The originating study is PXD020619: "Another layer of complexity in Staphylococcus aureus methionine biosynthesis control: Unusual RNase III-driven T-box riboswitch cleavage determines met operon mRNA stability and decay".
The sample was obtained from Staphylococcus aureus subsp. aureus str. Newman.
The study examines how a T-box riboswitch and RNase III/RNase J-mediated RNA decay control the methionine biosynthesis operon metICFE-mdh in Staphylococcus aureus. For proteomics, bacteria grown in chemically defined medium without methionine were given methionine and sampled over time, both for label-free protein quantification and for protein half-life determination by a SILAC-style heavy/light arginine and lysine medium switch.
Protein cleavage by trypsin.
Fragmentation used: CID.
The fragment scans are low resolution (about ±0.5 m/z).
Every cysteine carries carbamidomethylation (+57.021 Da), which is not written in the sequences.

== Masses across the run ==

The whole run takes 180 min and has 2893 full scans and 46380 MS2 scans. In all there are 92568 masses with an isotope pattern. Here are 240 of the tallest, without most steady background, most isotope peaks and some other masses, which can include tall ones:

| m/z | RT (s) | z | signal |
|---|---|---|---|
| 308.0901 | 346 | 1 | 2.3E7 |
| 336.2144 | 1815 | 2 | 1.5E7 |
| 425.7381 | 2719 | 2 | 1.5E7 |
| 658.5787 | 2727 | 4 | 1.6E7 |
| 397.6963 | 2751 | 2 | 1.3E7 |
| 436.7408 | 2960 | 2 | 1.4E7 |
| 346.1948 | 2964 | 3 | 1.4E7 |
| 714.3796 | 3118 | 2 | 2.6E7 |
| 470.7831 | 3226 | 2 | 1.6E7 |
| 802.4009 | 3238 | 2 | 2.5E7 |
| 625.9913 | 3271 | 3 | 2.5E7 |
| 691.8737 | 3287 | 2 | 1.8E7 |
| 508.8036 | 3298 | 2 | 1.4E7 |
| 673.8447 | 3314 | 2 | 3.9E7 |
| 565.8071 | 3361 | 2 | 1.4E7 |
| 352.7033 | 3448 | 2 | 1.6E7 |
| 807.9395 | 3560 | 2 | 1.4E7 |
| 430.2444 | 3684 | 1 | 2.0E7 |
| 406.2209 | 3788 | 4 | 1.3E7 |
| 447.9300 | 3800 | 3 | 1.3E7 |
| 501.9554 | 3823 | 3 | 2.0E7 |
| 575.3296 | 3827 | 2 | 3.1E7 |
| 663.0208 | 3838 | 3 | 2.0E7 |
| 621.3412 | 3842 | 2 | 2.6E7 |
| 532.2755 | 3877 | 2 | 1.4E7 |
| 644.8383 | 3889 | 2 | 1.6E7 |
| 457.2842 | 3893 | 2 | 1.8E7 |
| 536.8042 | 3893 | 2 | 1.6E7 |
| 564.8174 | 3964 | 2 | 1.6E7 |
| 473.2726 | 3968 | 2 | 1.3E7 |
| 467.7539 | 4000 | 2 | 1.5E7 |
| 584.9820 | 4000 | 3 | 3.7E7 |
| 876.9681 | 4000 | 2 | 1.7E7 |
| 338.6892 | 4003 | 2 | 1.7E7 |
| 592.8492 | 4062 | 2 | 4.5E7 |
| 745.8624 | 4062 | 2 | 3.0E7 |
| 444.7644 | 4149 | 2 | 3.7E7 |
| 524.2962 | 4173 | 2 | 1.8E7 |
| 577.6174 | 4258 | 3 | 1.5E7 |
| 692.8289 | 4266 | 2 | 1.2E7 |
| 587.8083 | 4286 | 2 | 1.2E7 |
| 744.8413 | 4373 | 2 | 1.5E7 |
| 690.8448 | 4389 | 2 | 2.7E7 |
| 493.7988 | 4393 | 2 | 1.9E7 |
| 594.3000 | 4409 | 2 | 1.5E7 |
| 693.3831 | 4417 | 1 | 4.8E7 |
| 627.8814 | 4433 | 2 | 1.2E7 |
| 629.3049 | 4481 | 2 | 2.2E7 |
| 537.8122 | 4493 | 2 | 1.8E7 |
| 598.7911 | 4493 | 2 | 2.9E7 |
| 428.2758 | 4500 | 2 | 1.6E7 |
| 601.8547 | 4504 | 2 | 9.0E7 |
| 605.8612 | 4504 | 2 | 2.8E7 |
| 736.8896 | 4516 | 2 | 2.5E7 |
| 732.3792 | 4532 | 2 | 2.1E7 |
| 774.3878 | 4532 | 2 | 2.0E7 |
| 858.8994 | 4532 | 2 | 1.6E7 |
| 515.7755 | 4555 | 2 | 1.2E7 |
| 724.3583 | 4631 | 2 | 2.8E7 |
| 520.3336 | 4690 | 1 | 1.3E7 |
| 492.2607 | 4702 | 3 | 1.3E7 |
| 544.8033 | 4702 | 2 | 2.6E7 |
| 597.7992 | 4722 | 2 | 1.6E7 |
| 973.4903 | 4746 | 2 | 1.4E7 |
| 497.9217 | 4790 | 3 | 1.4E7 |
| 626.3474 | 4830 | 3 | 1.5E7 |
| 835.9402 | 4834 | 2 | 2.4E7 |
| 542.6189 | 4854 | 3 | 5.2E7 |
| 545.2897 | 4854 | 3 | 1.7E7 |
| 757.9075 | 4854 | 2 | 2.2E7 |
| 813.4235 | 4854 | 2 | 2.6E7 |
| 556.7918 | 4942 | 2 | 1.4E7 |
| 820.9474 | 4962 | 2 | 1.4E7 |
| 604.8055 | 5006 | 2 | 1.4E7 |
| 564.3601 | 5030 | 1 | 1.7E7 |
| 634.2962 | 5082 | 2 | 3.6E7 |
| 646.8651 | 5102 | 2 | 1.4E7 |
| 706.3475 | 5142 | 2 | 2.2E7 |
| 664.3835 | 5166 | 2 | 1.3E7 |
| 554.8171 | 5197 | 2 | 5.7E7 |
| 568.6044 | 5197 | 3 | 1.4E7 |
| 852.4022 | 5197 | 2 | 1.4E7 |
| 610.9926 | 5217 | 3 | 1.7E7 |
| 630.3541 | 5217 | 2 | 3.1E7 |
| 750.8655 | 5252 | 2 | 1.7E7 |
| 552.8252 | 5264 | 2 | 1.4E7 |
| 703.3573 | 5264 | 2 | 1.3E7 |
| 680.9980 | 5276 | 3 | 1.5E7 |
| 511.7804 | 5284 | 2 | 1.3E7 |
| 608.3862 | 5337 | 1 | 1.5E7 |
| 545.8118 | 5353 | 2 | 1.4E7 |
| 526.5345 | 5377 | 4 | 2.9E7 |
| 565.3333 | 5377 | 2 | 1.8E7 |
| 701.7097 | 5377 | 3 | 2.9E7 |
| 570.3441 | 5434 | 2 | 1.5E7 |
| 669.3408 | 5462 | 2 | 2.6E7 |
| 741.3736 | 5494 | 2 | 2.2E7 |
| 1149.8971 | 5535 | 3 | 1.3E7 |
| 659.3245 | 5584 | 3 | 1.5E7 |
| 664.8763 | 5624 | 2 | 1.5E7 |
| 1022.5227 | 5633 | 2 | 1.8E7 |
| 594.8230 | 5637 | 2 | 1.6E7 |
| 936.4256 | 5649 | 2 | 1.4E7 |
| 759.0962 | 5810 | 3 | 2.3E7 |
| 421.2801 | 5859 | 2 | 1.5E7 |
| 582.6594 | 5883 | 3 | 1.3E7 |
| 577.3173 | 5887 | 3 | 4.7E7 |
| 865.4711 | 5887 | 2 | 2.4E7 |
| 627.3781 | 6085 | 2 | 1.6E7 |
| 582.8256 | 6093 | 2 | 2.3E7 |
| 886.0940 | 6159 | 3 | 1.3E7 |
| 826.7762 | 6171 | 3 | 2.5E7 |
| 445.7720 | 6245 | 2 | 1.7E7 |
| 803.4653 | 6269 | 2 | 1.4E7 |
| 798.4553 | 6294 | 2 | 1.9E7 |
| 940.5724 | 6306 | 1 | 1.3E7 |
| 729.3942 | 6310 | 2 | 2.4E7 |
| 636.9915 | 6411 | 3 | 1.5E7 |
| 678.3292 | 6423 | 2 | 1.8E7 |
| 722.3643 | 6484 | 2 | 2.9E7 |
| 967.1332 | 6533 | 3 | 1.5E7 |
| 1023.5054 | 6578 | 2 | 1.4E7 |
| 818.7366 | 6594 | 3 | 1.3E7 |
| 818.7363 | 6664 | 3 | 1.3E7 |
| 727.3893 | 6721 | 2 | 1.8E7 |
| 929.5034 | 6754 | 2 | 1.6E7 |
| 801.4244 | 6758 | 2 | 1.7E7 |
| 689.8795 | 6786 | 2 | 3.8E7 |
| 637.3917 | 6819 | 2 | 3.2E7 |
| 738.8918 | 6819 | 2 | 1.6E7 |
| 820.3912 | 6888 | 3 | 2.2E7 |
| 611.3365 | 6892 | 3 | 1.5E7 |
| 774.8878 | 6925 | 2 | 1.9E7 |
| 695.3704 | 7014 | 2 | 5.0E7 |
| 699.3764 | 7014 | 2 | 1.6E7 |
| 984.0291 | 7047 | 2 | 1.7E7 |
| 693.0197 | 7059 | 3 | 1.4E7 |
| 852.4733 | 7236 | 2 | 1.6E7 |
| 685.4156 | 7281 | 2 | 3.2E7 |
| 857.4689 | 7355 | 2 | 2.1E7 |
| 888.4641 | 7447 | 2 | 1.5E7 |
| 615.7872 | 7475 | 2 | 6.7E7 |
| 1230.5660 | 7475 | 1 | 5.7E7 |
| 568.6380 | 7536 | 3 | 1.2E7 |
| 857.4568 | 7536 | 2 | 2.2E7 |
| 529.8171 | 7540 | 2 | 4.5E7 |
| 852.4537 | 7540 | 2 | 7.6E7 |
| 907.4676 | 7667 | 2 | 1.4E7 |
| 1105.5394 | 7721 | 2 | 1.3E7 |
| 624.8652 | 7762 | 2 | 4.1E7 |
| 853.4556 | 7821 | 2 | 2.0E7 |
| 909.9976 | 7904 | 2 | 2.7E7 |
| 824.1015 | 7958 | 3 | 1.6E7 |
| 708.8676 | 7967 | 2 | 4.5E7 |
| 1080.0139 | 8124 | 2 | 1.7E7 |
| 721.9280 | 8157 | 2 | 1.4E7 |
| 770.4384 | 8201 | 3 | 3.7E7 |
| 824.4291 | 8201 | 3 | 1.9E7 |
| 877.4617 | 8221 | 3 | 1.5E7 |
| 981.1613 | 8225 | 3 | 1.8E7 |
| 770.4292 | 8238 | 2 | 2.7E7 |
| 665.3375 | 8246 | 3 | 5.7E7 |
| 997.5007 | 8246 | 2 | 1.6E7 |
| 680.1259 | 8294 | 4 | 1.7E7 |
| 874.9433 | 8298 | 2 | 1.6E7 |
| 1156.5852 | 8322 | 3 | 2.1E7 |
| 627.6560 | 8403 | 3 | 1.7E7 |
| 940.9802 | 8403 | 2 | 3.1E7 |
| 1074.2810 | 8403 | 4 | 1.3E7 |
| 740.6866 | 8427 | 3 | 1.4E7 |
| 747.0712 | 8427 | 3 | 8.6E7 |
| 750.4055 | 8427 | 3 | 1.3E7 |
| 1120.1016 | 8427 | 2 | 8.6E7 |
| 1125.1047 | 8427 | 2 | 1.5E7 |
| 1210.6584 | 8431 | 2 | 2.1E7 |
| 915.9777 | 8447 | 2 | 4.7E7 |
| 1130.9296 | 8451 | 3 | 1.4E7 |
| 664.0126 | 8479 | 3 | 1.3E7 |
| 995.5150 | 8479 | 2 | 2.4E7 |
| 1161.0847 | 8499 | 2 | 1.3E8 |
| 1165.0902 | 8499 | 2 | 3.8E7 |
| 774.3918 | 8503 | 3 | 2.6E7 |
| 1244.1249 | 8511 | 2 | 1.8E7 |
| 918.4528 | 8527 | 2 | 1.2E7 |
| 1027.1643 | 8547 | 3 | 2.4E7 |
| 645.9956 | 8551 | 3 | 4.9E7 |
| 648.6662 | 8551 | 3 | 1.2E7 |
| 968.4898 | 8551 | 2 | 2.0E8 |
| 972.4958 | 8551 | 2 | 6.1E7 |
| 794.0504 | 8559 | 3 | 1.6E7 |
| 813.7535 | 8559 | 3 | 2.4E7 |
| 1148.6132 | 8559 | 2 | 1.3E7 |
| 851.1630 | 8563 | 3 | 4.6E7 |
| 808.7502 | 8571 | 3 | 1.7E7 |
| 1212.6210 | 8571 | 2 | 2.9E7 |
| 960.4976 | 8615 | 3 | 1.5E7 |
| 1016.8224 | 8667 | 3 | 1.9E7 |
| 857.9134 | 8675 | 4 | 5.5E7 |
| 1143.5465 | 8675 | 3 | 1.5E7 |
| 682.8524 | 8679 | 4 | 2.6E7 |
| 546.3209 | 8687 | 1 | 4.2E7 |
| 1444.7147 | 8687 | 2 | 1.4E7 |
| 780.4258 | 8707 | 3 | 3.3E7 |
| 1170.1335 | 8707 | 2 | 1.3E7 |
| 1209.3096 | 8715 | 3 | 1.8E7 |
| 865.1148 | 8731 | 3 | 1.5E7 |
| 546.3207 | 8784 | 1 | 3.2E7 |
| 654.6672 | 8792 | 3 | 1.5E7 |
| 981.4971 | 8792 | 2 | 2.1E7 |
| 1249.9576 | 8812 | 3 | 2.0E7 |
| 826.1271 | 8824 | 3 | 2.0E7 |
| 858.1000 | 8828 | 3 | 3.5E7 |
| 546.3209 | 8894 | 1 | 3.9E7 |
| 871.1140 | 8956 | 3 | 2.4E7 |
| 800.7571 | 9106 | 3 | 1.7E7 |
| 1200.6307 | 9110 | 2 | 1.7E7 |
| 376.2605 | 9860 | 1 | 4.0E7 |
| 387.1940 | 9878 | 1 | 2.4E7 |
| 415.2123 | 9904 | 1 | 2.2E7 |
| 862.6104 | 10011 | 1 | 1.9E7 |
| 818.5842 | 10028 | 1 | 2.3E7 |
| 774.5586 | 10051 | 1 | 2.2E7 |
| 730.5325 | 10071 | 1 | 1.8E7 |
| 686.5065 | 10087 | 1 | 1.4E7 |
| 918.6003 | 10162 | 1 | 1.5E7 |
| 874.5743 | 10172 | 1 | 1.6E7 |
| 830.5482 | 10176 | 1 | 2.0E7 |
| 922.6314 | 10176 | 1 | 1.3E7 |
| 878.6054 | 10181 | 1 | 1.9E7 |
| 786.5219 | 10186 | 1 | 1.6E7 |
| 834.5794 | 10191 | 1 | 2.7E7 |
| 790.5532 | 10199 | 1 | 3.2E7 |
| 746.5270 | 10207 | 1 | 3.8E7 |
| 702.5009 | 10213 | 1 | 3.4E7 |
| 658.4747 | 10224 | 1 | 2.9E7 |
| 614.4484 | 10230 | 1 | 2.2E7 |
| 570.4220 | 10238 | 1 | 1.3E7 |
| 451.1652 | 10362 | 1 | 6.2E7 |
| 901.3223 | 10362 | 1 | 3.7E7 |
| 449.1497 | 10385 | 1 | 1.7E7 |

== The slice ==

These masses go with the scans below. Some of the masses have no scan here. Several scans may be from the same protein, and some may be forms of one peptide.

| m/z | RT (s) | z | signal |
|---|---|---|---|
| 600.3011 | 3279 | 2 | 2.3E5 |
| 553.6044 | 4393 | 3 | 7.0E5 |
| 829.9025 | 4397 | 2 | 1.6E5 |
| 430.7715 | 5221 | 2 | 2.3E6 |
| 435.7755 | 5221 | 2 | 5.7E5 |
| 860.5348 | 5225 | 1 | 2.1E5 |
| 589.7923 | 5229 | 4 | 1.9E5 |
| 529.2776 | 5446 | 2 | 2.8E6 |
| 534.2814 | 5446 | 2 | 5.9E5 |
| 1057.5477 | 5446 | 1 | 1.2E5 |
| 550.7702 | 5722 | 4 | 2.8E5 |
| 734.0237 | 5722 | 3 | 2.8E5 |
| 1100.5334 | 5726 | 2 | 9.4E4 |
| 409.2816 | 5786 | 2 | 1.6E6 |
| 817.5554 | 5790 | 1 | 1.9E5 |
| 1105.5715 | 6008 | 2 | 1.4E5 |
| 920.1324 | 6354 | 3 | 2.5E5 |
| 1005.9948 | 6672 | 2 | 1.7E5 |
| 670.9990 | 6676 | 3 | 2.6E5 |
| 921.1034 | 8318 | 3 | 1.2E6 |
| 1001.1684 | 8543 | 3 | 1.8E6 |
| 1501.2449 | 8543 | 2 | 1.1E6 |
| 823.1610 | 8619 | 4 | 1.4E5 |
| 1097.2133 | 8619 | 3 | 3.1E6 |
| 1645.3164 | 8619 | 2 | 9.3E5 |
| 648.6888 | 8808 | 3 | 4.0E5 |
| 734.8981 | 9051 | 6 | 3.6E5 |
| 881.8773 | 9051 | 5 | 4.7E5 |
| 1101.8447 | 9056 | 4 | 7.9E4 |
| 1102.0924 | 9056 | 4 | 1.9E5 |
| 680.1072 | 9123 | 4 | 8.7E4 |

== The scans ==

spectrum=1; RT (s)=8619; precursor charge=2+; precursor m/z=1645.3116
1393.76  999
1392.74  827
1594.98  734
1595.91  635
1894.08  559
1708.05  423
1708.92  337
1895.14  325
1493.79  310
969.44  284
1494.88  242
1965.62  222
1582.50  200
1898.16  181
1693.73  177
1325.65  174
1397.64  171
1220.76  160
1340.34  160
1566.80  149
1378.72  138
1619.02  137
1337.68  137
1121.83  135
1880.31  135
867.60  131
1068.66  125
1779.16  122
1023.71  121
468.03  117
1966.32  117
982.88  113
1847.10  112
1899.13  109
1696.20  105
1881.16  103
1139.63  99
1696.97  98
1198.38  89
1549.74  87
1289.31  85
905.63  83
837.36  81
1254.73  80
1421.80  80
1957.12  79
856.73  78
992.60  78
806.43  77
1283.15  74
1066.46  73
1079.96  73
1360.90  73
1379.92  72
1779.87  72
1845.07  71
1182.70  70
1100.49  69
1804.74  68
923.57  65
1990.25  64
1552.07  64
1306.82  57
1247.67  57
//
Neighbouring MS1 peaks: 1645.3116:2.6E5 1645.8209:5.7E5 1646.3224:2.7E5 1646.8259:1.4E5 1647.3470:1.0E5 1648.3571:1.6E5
Ion assignments:
1392.74  y11
1594.98  y13
1595.91  y13 13C
1894.08  y15
1708.05  y14
1708.92  y14 13C
1895.14  y15 13C
1493.79  y12
969.44  y7
1494.88  y12 13C
1898.16  b17
1325.65  b12
1378.72  b13-H2O
1068.66  y8 or b9
1899.13  b17 13C
1139.63  b10
1254.73  b11
806.43  y6
1379.92  b13-H2O 13C
1779.87  b16-NH3
1182.70  y9
923.57  b8-NH3
Peptide: IIDELNNQQADAAWITTPLNVYYFTGYR (prob. 0.90)

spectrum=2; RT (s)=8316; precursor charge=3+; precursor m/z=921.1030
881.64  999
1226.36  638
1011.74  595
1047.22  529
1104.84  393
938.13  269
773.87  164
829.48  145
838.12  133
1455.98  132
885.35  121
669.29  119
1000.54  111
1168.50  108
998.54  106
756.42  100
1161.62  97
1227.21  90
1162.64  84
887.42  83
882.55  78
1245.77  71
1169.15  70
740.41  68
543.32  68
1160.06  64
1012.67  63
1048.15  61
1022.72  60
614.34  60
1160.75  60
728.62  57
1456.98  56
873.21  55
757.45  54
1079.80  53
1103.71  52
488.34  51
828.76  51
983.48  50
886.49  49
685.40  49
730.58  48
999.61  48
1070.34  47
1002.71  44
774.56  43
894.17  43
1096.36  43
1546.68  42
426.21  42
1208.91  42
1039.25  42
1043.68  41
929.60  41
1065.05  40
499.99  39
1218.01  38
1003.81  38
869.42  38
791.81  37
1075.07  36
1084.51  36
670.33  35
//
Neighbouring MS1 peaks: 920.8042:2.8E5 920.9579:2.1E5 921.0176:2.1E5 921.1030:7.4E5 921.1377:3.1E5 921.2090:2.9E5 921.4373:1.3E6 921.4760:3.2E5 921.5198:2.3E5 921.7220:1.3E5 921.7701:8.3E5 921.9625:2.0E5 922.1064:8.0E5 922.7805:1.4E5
Ion assignments:
881.64  y17++
1226.36  y23++
1011.74  y19++
1047.22  y20++
1104.84  y21++
938.13  y18++
773.87  y15++
838.12  y16++
885.35  y9
669.29  b5
1000.54  b8
1168.50  y22++
998.54  y10
756.42  y8
1161.62  y11
1162.64  y11 13C
887.42  b7
740.41  b6
543.32  y5
614.34  y6
757.45  y8 13C
983.48  b8-NH3
886.49  y9 13C
685.40  y7
730.58  y14++
999.61  y10 13C
1546.68  y15
426.21  b3
499.99  y10++
869.42  b7-H2O
670.33  b5 13C
Peptide: YFDQDAFLSQSGQLYLEAAAMAHGK (prob. 0.99)

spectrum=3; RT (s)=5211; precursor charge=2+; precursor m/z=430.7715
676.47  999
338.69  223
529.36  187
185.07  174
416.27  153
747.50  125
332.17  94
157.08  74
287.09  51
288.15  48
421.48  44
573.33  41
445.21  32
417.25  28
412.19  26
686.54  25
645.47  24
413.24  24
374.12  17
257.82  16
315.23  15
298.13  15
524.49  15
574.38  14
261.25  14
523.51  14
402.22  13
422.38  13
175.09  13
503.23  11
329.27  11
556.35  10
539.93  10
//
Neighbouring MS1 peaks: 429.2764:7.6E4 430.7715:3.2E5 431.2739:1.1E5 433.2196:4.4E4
Ion assignments:
676.47  y5
338.69  y5++
529.36  y4
185.07  b2
416.27  y3
747.50  y6
332.17  b3
573.33  b5
445.21  b4
686.54  b6
574.38  b5 13C
Peptide: IAFLQLR (prob. 0.99)

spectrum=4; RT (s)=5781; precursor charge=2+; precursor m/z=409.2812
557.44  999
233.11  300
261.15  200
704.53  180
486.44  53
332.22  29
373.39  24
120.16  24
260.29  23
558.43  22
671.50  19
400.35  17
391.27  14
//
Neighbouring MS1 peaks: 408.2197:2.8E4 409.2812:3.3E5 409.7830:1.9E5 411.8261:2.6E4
Ion assignments:
557.44  y5
233.11  a2
261.15  b2
704.53  y6
486.44  y4
332.22  b3
373.39  y3
120.16  immonium F
260.29  y2
558.43  b5
671.50  b6
Peptide: LFALLIK (prob. 0.99)

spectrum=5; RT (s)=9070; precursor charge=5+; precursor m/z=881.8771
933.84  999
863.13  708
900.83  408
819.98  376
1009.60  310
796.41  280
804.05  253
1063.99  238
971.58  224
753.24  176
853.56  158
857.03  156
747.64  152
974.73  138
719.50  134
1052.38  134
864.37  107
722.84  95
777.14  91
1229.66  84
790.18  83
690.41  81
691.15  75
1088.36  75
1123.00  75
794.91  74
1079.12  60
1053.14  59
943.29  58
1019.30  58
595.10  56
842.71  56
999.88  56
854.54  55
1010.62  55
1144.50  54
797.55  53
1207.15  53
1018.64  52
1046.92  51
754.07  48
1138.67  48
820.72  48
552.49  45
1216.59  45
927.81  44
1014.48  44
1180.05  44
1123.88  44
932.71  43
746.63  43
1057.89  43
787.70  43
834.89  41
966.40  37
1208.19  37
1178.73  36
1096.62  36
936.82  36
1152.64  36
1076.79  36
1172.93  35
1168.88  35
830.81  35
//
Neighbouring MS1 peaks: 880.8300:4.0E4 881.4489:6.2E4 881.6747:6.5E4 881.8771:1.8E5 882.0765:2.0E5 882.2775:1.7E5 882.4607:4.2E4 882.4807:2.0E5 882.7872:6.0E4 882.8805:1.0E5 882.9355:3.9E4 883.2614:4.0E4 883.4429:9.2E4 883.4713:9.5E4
Ion assignments:
933.84  y26+++
863.13  y24+++
900.83  y25+++
819.98  y23+++
1009.60  y28+++
796.41  y22+++
804.05  b14++
1063.99  y29+++
971.58  y27+++
753.24  y21+++
853.56  b15++
974.73  b17++
719.50  y20+++
722.84  y13++
1229.66  y23++
690.41  b12++
1216.59  b11
Peptide: FGEPSKEAQEIYNIVLEAETSAIQAIKPGIPLKDIDHIAR selected as M+1 (prob. 0.85)

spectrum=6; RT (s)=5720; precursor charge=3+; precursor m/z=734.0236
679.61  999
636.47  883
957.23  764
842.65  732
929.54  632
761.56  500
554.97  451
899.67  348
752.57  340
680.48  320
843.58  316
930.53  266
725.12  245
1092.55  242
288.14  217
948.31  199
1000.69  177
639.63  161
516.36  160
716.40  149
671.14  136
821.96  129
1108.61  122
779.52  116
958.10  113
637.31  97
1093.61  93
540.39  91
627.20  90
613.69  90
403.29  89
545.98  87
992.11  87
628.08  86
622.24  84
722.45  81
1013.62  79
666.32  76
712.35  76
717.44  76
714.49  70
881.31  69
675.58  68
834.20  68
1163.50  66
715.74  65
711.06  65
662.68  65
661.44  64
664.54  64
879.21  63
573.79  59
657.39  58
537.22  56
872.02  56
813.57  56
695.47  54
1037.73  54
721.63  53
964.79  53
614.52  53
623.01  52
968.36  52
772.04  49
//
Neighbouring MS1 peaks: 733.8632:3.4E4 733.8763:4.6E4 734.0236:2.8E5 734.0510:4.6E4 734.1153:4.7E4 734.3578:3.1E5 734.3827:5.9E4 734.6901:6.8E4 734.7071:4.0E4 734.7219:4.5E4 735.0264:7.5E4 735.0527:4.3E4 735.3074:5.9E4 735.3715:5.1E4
Ion assignments:
679.61  y5 or b12++
636.47  b11++
957.23  b16++
842.65  y6
929.54  y7
761.56  b13++
554.97  b10++
899.67  b15++
752.57  b13-H2O++
843.58  y6 13C
930.53  y7 13C
1092.55  y8
288.14  y2
516.36  y4
1108.61  b10
779.52  b7
1093.61  y8 13C
403.29  y3
545.98  b10-H2O++
1013.62  b17++
1163.50  y9
661.44  y5-H2O
664.54  b6
Peptide: VKEHGLDEEAYSYYLDLR (prob. 0.99)

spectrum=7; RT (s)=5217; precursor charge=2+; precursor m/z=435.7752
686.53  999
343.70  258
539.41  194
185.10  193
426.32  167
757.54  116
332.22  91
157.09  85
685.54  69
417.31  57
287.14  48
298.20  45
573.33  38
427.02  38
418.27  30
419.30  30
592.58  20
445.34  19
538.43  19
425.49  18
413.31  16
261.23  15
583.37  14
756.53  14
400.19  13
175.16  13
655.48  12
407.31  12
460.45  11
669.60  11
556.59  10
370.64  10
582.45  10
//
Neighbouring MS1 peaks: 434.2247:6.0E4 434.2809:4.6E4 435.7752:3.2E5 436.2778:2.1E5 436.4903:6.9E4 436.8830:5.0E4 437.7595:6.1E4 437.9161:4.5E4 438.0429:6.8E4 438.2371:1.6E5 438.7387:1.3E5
Against scan 3, the neutral mass is about 10.01 Da heavier. Recurring here: scan 3's b3 and b5. Moved by the same mass, divided by the ion's charge: scan 3's y3 to 426.32, y4 to 539.41, y5 to 686.53, y5++ to 343.70, y6 to 757.54.
Ion assignments:
686.53  y5
343.70  y5++
539.41  y4
185.10  y1 or b2
426.32  y3
757.54  y6
332.22  b3
157.09  a2
417.31  a4
298.20  y2
573.33  b5
427.02  precursor-H2O++
Peptide: IAFLQLR[Label:13C(6)15N(4)] (prob. 0.99)

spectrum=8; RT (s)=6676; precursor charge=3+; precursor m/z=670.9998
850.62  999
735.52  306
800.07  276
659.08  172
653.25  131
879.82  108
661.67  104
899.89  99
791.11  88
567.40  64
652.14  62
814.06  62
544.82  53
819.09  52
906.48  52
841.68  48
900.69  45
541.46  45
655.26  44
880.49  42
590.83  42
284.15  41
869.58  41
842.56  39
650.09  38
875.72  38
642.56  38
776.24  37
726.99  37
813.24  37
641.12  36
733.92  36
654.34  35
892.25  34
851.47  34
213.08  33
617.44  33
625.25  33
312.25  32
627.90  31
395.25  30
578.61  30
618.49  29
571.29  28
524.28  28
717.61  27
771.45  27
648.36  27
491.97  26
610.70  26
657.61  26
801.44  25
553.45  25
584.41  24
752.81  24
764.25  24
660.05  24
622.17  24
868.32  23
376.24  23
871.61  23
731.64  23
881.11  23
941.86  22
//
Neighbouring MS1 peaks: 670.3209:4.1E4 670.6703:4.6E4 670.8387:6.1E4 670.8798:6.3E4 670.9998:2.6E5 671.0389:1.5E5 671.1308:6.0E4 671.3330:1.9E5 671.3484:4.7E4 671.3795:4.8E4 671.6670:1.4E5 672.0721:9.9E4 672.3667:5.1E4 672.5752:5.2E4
Ion assignments:
850.62  y14++
735.52  y12++
800.07  y13++
899.89  y15++
791.11  y13-H2O++
284.15  a3
213.08  b2
312.25  b3
Peptide: [Delta:H(2)C(2)]-EGVTECEVVNHIEQTIK (prob. 0.85)

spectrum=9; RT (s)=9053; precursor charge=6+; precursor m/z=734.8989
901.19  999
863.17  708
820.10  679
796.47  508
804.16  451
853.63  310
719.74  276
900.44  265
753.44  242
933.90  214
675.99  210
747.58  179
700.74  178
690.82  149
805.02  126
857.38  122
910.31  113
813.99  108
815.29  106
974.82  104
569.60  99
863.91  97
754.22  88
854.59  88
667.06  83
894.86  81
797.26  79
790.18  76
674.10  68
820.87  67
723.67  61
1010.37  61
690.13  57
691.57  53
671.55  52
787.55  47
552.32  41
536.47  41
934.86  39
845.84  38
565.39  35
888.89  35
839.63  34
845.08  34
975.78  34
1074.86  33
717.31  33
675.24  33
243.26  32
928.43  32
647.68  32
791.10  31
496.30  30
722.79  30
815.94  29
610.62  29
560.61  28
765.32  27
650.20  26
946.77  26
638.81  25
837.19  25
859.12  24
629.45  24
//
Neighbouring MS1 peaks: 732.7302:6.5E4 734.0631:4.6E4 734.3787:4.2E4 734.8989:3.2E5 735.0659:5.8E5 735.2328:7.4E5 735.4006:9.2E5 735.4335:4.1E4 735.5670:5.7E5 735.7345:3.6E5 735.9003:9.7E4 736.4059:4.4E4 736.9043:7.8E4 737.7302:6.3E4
Ion assignments:
863.17  y24+++
820.10  y23+++
796.47  y22+++
804.16  b14++
853.63  b15++
719.74  y20+++
753.44  y21+++
933.90  y26+++
747.58  b13++
690.82  b12++
910.31  b16++
974.82  b17++
839.63  y7
496.30  y4
Peptide: FGEPSKEAQEIYNIVLEAETSAIQAIKPGIPLKDIDHIAR (prob. 0.90)

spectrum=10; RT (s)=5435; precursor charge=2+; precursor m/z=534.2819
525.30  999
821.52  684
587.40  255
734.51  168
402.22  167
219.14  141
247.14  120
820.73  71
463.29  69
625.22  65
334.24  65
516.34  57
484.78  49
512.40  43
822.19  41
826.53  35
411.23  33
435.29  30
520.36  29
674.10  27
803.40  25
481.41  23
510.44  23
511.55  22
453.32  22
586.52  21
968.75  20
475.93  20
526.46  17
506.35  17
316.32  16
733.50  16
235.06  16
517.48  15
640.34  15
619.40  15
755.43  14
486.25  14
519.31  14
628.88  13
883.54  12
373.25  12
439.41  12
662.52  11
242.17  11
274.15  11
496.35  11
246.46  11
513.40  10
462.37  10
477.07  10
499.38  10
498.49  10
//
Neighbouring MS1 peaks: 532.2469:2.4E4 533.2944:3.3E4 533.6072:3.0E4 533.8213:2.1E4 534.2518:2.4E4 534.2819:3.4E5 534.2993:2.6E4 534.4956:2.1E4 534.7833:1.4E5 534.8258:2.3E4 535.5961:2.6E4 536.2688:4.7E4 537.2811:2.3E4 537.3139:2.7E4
Ion assignments:
525.30  precursor-H2O++
821.52  y7
587.40  y5
734.51  y6
402.22  y7-H2O++
219.14  a2
247.14  b2
463.29  b4-H2O
334.24  b3
484.78  y8++
512.40  y4-H2O
411.23  y7++
520.36  b5-H2O
803.40  y7-H2O
481.41  b4
510.44  a5
453.32  a4
Peptide: VFSFGPTFR[Label:13C(6)15N(4)] (prob. 0.99)

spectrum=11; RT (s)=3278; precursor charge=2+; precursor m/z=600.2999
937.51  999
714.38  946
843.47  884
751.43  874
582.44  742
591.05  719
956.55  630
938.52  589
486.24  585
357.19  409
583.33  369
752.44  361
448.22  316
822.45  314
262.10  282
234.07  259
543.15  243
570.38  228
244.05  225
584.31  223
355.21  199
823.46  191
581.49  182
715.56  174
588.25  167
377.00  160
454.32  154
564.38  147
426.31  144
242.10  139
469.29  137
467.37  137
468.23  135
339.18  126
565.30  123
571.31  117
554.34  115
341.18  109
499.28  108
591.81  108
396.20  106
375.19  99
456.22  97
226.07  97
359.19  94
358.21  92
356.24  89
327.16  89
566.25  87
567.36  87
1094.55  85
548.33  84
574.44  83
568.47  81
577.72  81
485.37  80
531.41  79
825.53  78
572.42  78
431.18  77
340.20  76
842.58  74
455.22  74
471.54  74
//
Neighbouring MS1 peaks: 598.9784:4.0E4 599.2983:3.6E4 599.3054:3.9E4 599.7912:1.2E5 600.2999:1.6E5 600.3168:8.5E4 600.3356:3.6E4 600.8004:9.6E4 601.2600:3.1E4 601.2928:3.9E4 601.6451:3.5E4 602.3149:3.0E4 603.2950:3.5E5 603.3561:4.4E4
Ion assignments:
714.38  y6
843.47  y7
591.05  precursor-H2O++
956.55  y8
486.24  b4
357.19  b3
244.05  b2
715.56  y6 13C
469.29  b4-NH3
339.18  b3-H2O
375.19  y3
226.07  b2-H2O
Peptide: NELELPENNK (prob. 0.99)

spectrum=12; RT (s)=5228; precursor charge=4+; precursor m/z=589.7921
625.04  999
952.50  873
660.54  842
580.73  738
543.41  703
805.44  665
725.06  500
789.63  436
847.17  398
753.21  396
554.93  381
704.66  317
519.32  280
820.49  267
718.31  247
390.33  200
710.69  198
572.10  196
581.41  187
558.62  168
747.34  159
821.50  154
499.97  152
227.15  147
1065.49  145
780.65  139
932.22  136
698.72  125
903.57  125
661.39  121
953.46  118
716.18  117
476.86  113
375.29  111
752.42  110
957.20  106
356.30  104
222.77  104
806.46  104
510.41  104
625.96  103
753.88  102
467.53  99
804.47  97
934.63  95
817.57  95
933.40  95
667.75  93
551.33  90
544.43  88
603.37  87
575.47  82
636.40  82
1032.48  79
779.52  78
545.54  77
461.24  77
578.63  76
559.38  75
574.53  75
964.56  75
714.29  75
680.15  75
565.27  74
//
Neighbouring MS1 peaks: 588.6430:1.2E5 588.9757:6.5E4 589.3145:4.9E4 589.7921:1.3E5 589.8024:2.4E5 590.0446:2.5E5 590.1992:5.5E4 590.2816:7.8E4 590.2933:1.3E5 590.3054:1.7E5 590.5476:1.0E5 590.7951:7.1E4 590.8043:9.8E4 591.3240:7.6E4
Against scan 6, this peptide measures about 156.09 Da heavier. The peaks in common include scan 6's b7, b10++ and b16++.
Ion assignments:
625.04  y9++
660.54  y10++
543.41  y8++
725.06  y11++
789.63  y12++
847.17  y13++
753.21  y18+++
554.93  b10++
519.32  b9++
390.33  b7++
499.97  y7++
1065.49  y17++
932.22  y15++
903.57  y14++
752.42  b13-H2O++
957.20  b16++
222.77  y3++
510.41  b9-H2O++
551.33  b5
636.40  b11++ or a6
779.52  b7
680.15  b12++
565.27  y13+++
Peptide: VKEHGLDEEAYSYYLDLRR (prob. 0.99)

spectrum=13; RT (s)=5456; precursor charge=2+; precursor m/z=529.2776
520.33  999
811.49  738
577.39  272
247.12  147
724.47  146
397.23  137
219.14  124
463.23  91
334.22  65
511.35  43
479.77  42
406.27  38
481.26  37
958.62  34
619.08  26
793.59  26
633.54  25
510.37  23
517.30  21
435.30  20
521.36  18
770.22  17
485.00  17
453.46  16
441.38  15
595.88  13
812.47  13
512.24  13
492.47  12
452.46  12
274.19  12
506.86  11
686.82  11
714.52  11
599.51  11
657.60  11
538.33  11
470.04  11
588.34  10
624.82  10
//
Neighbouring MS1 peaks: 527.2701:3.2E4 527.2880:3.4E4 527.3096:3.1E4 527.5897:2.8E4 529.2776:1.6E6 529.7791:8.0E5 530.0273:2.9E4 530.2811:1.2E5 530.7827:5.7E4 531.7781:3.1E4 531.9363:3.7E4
Compared with scan 10, the neutral mass is about 10.01 Da lighter. Recurring here: scan 10's b2, b3 and b4. Moved by the same mass, divided by the ion's charge: scan 10's y5 to 577.39, y6 to 724.47, y7 to 811.49, y8++ to 479.77.
Ion assignments:
811.49  y7
577.39  y5
247.12  b2
724.47  y6
397.23  y7-H2O++
219.14  a2
463.23  b4-H2O
334.22  b3
479.77  y8++
481.26  b4
958.62  y8
793.59  y7-H2O
510.37  a5
812.47  y7 13C
538.33  b5
Peptide: VFSFGPTFR (prob. 0.99)

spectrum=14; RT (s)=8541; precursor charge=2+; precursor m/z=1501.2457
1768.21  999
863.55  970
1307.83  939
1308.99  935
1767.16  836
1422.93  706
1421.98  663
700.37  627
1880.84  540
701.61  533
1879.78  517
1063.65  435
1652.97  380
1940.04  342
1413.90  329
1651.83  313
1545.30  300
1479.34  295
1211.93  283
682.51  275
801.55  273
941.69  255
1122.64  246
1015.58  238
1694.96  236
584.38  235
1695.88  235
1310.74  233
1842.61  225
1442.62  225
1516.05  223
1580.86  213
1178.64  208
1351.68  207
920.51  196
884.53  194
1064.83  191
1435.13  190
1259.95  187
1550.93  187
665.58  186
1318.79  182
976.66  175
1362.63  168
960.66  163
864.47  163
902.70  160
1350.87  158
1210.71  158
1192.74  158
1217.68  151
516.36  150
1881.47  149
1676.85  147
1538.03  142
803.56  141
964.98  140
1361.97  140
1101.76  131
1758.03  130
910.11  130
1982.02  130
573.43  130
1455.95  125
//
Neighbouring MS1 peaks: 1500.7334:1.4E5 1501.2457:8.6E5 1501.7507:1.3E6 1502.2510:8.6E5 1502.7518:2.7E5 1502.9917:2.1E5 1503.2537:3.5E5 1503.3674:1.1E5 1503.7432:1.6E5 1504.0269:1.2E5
Ion assignments:
1768.21  y15 13C
863.55  y7
1307.83  y11
1308.99  y11 13C
1767.16  y15
1421.98  y12
700.37  y6
1880.84  y16 13C
1879.78  y16
1063.65  y9
1652.97  y14 13C
1651.83  y14
682.51  y6-H2O
941.69  b10-H2O
1122.64  b11
1694.96  b16
1695.88  b16 13C
1580.86  b15
884.53  b9-H2O
1064.83  y9 13C
1550.93  y13
976.66  y8
864.47  y7 13C
902.70  b9
1350.87  b13
1210.71  y10
1192.74  y10-H2O
1217.68  b12-H2O
1676.85  b16-H2O
803.56  b8
Peptide: ASPFTGEIVGYLDTENPFSLYPQTINK (prob. 0.99)

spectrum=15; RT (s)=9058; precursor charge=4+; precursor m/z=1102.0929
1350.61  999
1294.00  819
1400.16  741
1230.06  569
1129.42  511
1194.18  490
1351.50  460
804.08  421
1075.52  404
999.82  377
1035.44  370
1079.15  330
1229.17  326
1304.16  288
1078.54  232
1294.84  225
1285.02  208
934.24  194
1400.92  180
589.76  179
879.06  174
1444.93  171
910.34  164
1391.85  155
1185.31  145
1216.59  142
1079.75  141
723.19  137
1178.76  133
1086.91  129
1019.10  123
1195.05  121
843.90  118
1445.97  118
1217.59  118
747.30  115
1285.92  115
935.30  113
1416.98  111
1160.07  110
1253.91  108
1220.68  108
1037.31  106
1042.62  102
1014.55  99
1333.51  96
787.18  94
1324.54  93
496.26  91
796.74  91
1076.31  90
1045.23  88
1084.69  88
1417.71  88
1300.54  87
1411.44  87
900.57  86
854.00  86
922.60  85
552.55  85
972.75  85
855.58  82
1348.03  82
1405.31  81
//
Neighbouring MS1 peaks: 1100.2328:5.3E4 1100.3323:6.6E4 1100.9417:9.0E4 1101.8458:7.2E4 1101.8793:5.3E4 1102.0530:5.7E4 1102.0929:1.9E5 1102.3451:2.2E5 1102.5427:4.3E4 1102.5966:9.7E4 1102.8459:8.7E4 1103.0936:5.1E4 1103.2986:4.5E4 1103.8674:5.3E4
Ion assignments:
1350.61  y25++
1294.00  y24++
1400.16  y26++
1129.42  y21++
804.08  b14++
999.82  y18++
1035.44  y19++
1229.17  y23++
1078.54  y20++
879.06  y16++
1444.93  y13
1216.59  b11
723.19  y13++
1445.97  y13 13C
1217.59  b11 13C
1416.98  b26++
1253.91  y34+++
787.18  y14++
1324.54  b24++
496.26  y4
552.55  b10++
Peptide: FGEPSKEAQEIYNIVLEAETSAIQAIKPGIPLKDIDHIAR selected as M+1 (prob. 0.85)

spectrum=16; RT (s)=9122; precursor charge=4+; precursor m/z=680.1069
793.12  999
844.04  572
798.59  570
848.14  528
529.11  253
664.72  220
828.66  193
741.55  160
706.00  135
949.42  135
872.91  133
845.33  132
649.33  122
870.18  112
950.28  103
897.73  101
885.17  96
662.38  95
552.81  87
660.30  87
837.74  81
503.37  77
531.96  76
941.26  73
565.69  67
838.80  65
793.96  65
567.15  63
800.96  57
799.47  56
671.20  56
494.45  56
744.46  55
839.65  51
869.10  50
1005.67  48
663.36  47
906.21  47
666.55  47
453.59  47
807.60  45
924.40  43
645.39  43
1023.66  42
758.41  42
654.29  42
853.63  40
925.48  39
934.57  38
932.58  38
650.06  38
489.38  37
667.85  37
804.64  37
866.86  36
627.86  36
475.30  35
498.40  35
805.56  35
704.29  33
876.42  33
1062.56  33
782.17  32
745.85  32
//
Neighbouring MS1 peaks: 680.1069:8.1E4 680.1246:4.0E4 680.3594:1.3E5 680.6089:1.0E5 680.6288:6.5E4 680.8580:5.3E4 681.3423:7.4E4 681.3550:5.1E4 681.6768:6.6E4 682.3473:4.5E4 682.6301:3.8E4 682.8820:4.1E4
Ion assignments:
844.04  y24+++
798.59  y13++
848.14  y14++
741.55  y12++
706.00  y11++
872.91  y25+++
649.33  y10++
897.73  y15++
552.81  b13-H2O++
924.40  b11
1023.66  b12
Peptide: TSGGLHGVGASVVNALSEWLEVEIHR (prob. 0.90)

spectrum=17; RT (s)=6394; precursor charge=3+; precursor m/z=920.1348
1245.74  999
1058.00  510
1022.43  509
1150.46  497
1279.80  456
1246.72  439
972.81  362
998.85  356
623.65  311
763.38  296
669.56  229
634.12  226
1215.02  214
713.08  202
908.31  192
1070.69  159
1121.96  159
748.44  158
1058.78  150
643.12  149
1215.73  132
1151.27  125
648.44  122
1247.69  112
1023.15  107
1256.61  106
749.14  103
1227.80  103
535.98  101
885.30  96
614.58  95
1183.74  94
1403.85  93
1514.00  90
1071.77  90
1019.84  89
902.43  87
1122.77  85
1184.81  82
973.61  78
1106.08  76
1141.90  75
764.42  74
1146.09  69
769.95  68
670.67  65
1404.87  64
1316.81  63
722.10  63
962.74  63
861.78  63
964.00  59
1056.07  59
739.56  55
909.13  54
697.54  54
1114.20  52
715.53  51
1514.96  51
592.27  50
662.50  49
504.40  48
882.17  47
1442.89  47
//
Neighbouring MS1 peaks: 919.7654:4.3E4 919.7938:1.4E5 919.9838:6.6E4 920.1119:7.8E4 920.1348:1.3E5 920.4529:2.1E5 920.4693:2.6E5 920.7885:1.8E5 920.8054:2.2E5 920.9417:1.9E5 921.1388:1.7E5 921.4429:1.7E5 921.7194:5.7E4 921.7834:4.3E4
Ion assignments:
1245.74  y11
1058.00  b21++
1246.72  y11 13C
998.85  y19++
623.65  y11++
763.38  b7
669.56  b13-H2O++
634.12  y18+++ or b12-H2O++
713.08  b14-H2O++
1070.69  b10
748.44  b15-H2O++
643.12  b12++
648.44  b6
1256.61  b24++
1227.80  y11-H2O
535.98  b10++
1183.74  b11
1403.85  y13
1514.00  b15
1071.77  b10 13C
1019.84  y9
1184.81  b11 13C
764.42  b7 13C
1404.87  y13 13C
1316.81  y12
722.10  b14++
962.74  y8
1056.07  y20++
1114.20  b22++
1514.96  b15 13C
882.17  y25+++
1442.89  b14
Peptide: DGFTKVDPPILTASAPEGTSELFHTK (prob. 0.99)

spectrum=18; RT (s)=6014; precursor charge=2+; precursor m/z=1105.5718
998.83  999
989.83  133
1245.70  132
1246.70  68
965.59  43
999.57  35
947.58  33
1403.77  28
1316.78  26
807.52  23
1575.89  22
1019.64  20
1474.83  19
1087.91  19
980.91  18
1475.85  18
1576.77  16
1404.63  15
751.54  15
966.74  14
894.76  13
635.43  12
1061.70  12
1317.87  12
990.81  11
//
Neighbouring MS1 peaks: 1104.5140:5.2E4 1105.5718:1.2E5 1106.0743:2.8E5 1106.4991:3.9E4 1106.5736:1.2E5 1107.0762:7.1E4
Relative to scan 17, this peptide measures about 548.25 Da lighter. Recurring here: scan 17's y9, y11, y12, y13 and y19++. Shifted by that mass: scan 17's b11 to 635.43 (b6 here), b15 to 965.59 (b10 here).
Ion assignments:
998.83  y19++
989.83  y19-H2O++
1245.70  y11
1246.70  y11 13C
965.59  b10
947.58  b10-H2O
1403.77  y13
1316.78  y12
807.52  b8
1575.89  y15
1019.64  y9
1576.77  y15 13C
1404.63  y13 13C
966.74  b10 13C
635.43  b6
1317.87  y12 13C
Peptide: VDPPILTASAPEGTSELFHTK (prob. 0.90)

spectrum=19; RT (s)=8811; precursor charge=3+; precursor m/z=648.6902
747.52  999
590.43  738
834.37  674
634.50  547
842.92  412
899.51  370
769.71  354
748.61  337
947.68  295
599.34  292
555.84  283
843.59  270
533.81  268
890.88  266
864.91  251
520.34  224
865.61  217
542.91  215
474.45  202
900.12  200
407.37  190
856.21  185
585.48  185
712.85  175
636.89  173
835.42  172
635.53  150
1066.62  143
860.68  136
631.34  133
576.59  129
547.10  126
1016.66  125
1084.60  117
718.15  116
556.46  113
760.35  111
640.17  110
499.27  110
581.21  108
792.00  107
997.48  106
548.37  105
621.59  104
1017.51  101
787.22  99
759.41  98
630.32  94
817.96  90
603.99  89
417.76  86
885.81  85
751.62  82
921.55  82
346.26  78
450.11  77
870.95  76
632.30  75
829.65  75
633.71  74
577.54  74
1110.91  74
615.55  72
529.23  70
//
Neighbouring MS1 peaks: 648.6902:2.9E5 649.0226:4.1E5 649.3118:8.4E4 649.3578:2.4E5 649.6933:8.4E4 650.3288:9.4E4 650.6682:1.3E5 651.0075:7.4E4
Ion assignments:
747.52  y6
590.43  b10-H2O++
834.37  b7
634.50  y5
842.92  b14++
899.51  b15++
769.71  b13++
748.61  y6 13C
947.68  y8
599.34  b10++
555.84  y9++
533.81  b9-H2O++
520.34  y4
542.91  b9++
474.45  y8++
407.37  y3
712.85  b12++
835.42  b7 13C
635.53  y5 13C
860.68  y7
1084.60  b9
499.27  b8++
997.48  b8
417.76  b7++
346.26  b3-NH3
1110.91  y9
Peptide: SQFKDEVYSLLNIFLK (prob. 0.99)

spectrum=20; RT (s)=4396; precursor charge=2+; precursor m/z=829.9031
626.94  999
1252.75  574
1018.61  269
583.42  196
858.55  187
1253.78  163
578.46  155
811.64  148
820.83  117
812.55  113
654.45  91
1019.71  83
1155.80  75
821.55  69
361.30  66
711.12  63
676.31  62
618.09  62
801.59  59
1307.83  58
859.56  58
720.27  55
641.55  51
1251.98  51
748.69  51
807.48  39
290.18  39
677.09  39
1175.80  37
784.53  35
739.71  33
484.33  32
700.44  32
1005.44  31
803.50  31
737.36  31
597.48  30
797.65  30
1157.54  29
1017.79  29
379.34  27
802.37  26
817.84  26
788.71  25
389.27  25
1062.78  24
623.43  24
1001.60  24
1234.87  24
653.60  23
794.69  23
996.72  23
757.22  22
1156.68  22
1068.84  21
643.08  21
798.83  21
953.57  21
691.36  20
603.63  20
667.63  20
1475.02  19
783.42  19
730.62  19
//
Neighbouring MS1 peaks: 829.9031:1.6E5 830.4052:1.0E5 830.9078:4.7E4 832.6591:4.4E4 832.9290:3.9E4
Ion assignments:
626.94  y11++
1252.75  y11
1018.61  y9
858.55  y8
1253.78  y11 13C
578.46  y10++
820.83  precursor-H2O++
654.45  y6
1019.71  y9 13C
1155.80  y10
859.56  y8 13C
641.55  b6
748.69  y14++
290.18  b3-H2O
1175.80  b11
784.53  y7-NH3
484.33  y4
1005.44  b9
597.48  y5
379.34  a4
389.27  b4-H2O
623.43  b6-H2O
1001.60  y9-NH3
1156.68  y10 13C
783.42  b7-H2O
Peptide: YGSVPHCGFGLGLER[Label:13C(6)15N(4)] (prob. 0.99)

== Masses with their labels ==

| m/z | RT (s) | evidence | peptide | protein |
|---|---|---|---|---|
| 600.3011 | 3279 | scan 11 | NELELPENNK | SAV1352 |
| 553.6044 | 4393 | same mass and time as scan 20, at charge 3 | YGSVPHCGFGLGLER[Label:13C(6)15N(4)] | asnS |
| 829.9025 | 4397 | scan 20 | YGSVPHCGFGLGLER[Label:13C(6)15N(4)] | asnS |
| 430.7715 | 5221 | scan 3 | IAFLQLR | asnS |
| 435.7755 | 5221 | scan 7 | IAFLQLR[Label:13C(6)15N(4)] | asnS |
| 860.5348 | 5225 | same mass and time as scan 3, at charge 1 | IAFLQLR | asnS |
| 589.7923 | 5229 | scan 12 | VKEHGLDEEAYSYYLDLRR | asnS |
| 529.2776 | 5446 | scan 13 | VFSFGPTFR | asnS |
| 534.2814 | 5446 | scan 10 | VFSFGPTFR[Label:13C(6)15N(4)] | asnS |
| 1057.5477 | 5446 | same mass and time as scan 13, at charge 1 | VFSFGPTFR | asnS |
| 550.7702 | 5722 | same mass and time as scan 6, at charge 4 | VKEHGLDEEAYSYYLDLR | asnS |
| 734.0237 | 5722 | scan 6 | VKEHGLDEEAYSYYLDLR | asnS |
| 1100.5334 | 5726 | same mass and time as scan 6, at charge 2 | VKEHGLDEEAYSYYLDLR | asnS |
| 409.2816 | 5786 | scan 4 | LFALLIK | SAV1708 |
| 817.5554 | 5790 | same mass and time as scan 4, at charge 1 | LFALLIK | SAV1708 |
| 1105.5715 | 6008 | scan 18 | VDPPILTASAPEGTSELFHTK | asnS |
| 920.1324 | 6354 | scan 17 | DGFTKVDPPILTASAPEGTSELFHTK | asnS |
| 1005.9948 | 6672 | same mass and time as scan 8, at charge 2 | [Delta:H(2)C(2)]-EGVTECEVVNHIEQTIK | a variant or close relative of SAV1708 |
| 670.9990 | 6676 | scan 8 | [Delta:H(2)C(2)]-EGVTECEVVNHIEQTIK | a variant or close relative of SAV1708 |
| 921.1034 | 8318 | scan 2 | YFDQDAFLSQSGQLYLEAAAMAHGK | asnS |
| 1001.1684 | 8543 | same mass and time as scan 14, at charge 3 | ASPFTGEIVGYLDTENPFSLYPQTINK | SAV1708 |
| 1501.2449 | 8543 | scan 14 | ASPFTGEIVGYLDTENPFSLYPQTINK | SAV1708 |
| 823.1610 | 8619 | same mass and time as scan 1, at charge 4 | IIDELNNQQADAAWITTPLNVYYFTGYR | SAV1708 |
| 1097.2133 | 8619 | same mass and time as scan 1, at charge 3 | IIDELNNQQADAAWITTPLNVYYFTGYR | SAV1708 |
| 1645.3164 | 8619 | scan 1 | IIDELNNQQADAAWITTPLNVYYFTGYR | SAV1708 |
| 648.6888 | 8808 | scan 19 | SQFKDEVYSLLNIFLK | icaR |
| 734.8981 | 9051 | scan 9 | FGEPSKEAQEIYNIVLEAETSAIQAIKPGIPLKDIDHIAR | SAV1708 |
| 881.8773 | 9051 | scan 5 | FGEPSKEAQEIYNIVLEAETSAIQAIKPGIPLKDIDHIAR selected as M+1 | SAV1708 |
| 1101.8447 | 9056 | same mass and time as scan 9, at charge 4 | FGEPSKEAQEIYNIVLEAETSAIQAIKPGIPLKDIDHIAR | SAV1708 |
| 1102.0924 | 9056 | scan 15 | FGEPSKEAQEIYNIVLEAETSAIQAIKPGIPLKDIDHIAR selected as M+1 | SAV1708 |
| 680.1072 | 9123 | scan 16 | TSGGLHGVGASVVNALSEWLEVEIHR | parE |

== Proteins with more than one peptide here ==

- Scans 1, 4, 5, 8, 9, 14 and 15: 5 peptides of Uncharacterized peptidase SAV1708 (SAV1708, Q99TF5) or of its close relatives.
- Scans 2, 3, 6, 7, 10, 12, 13, 17, 18 and 20: 8 peptides of Asparagine--tRNA ligase (asnS, A6QH05). These scans cover residues 31-37, 147-206 and 371-404 of its 430 residues.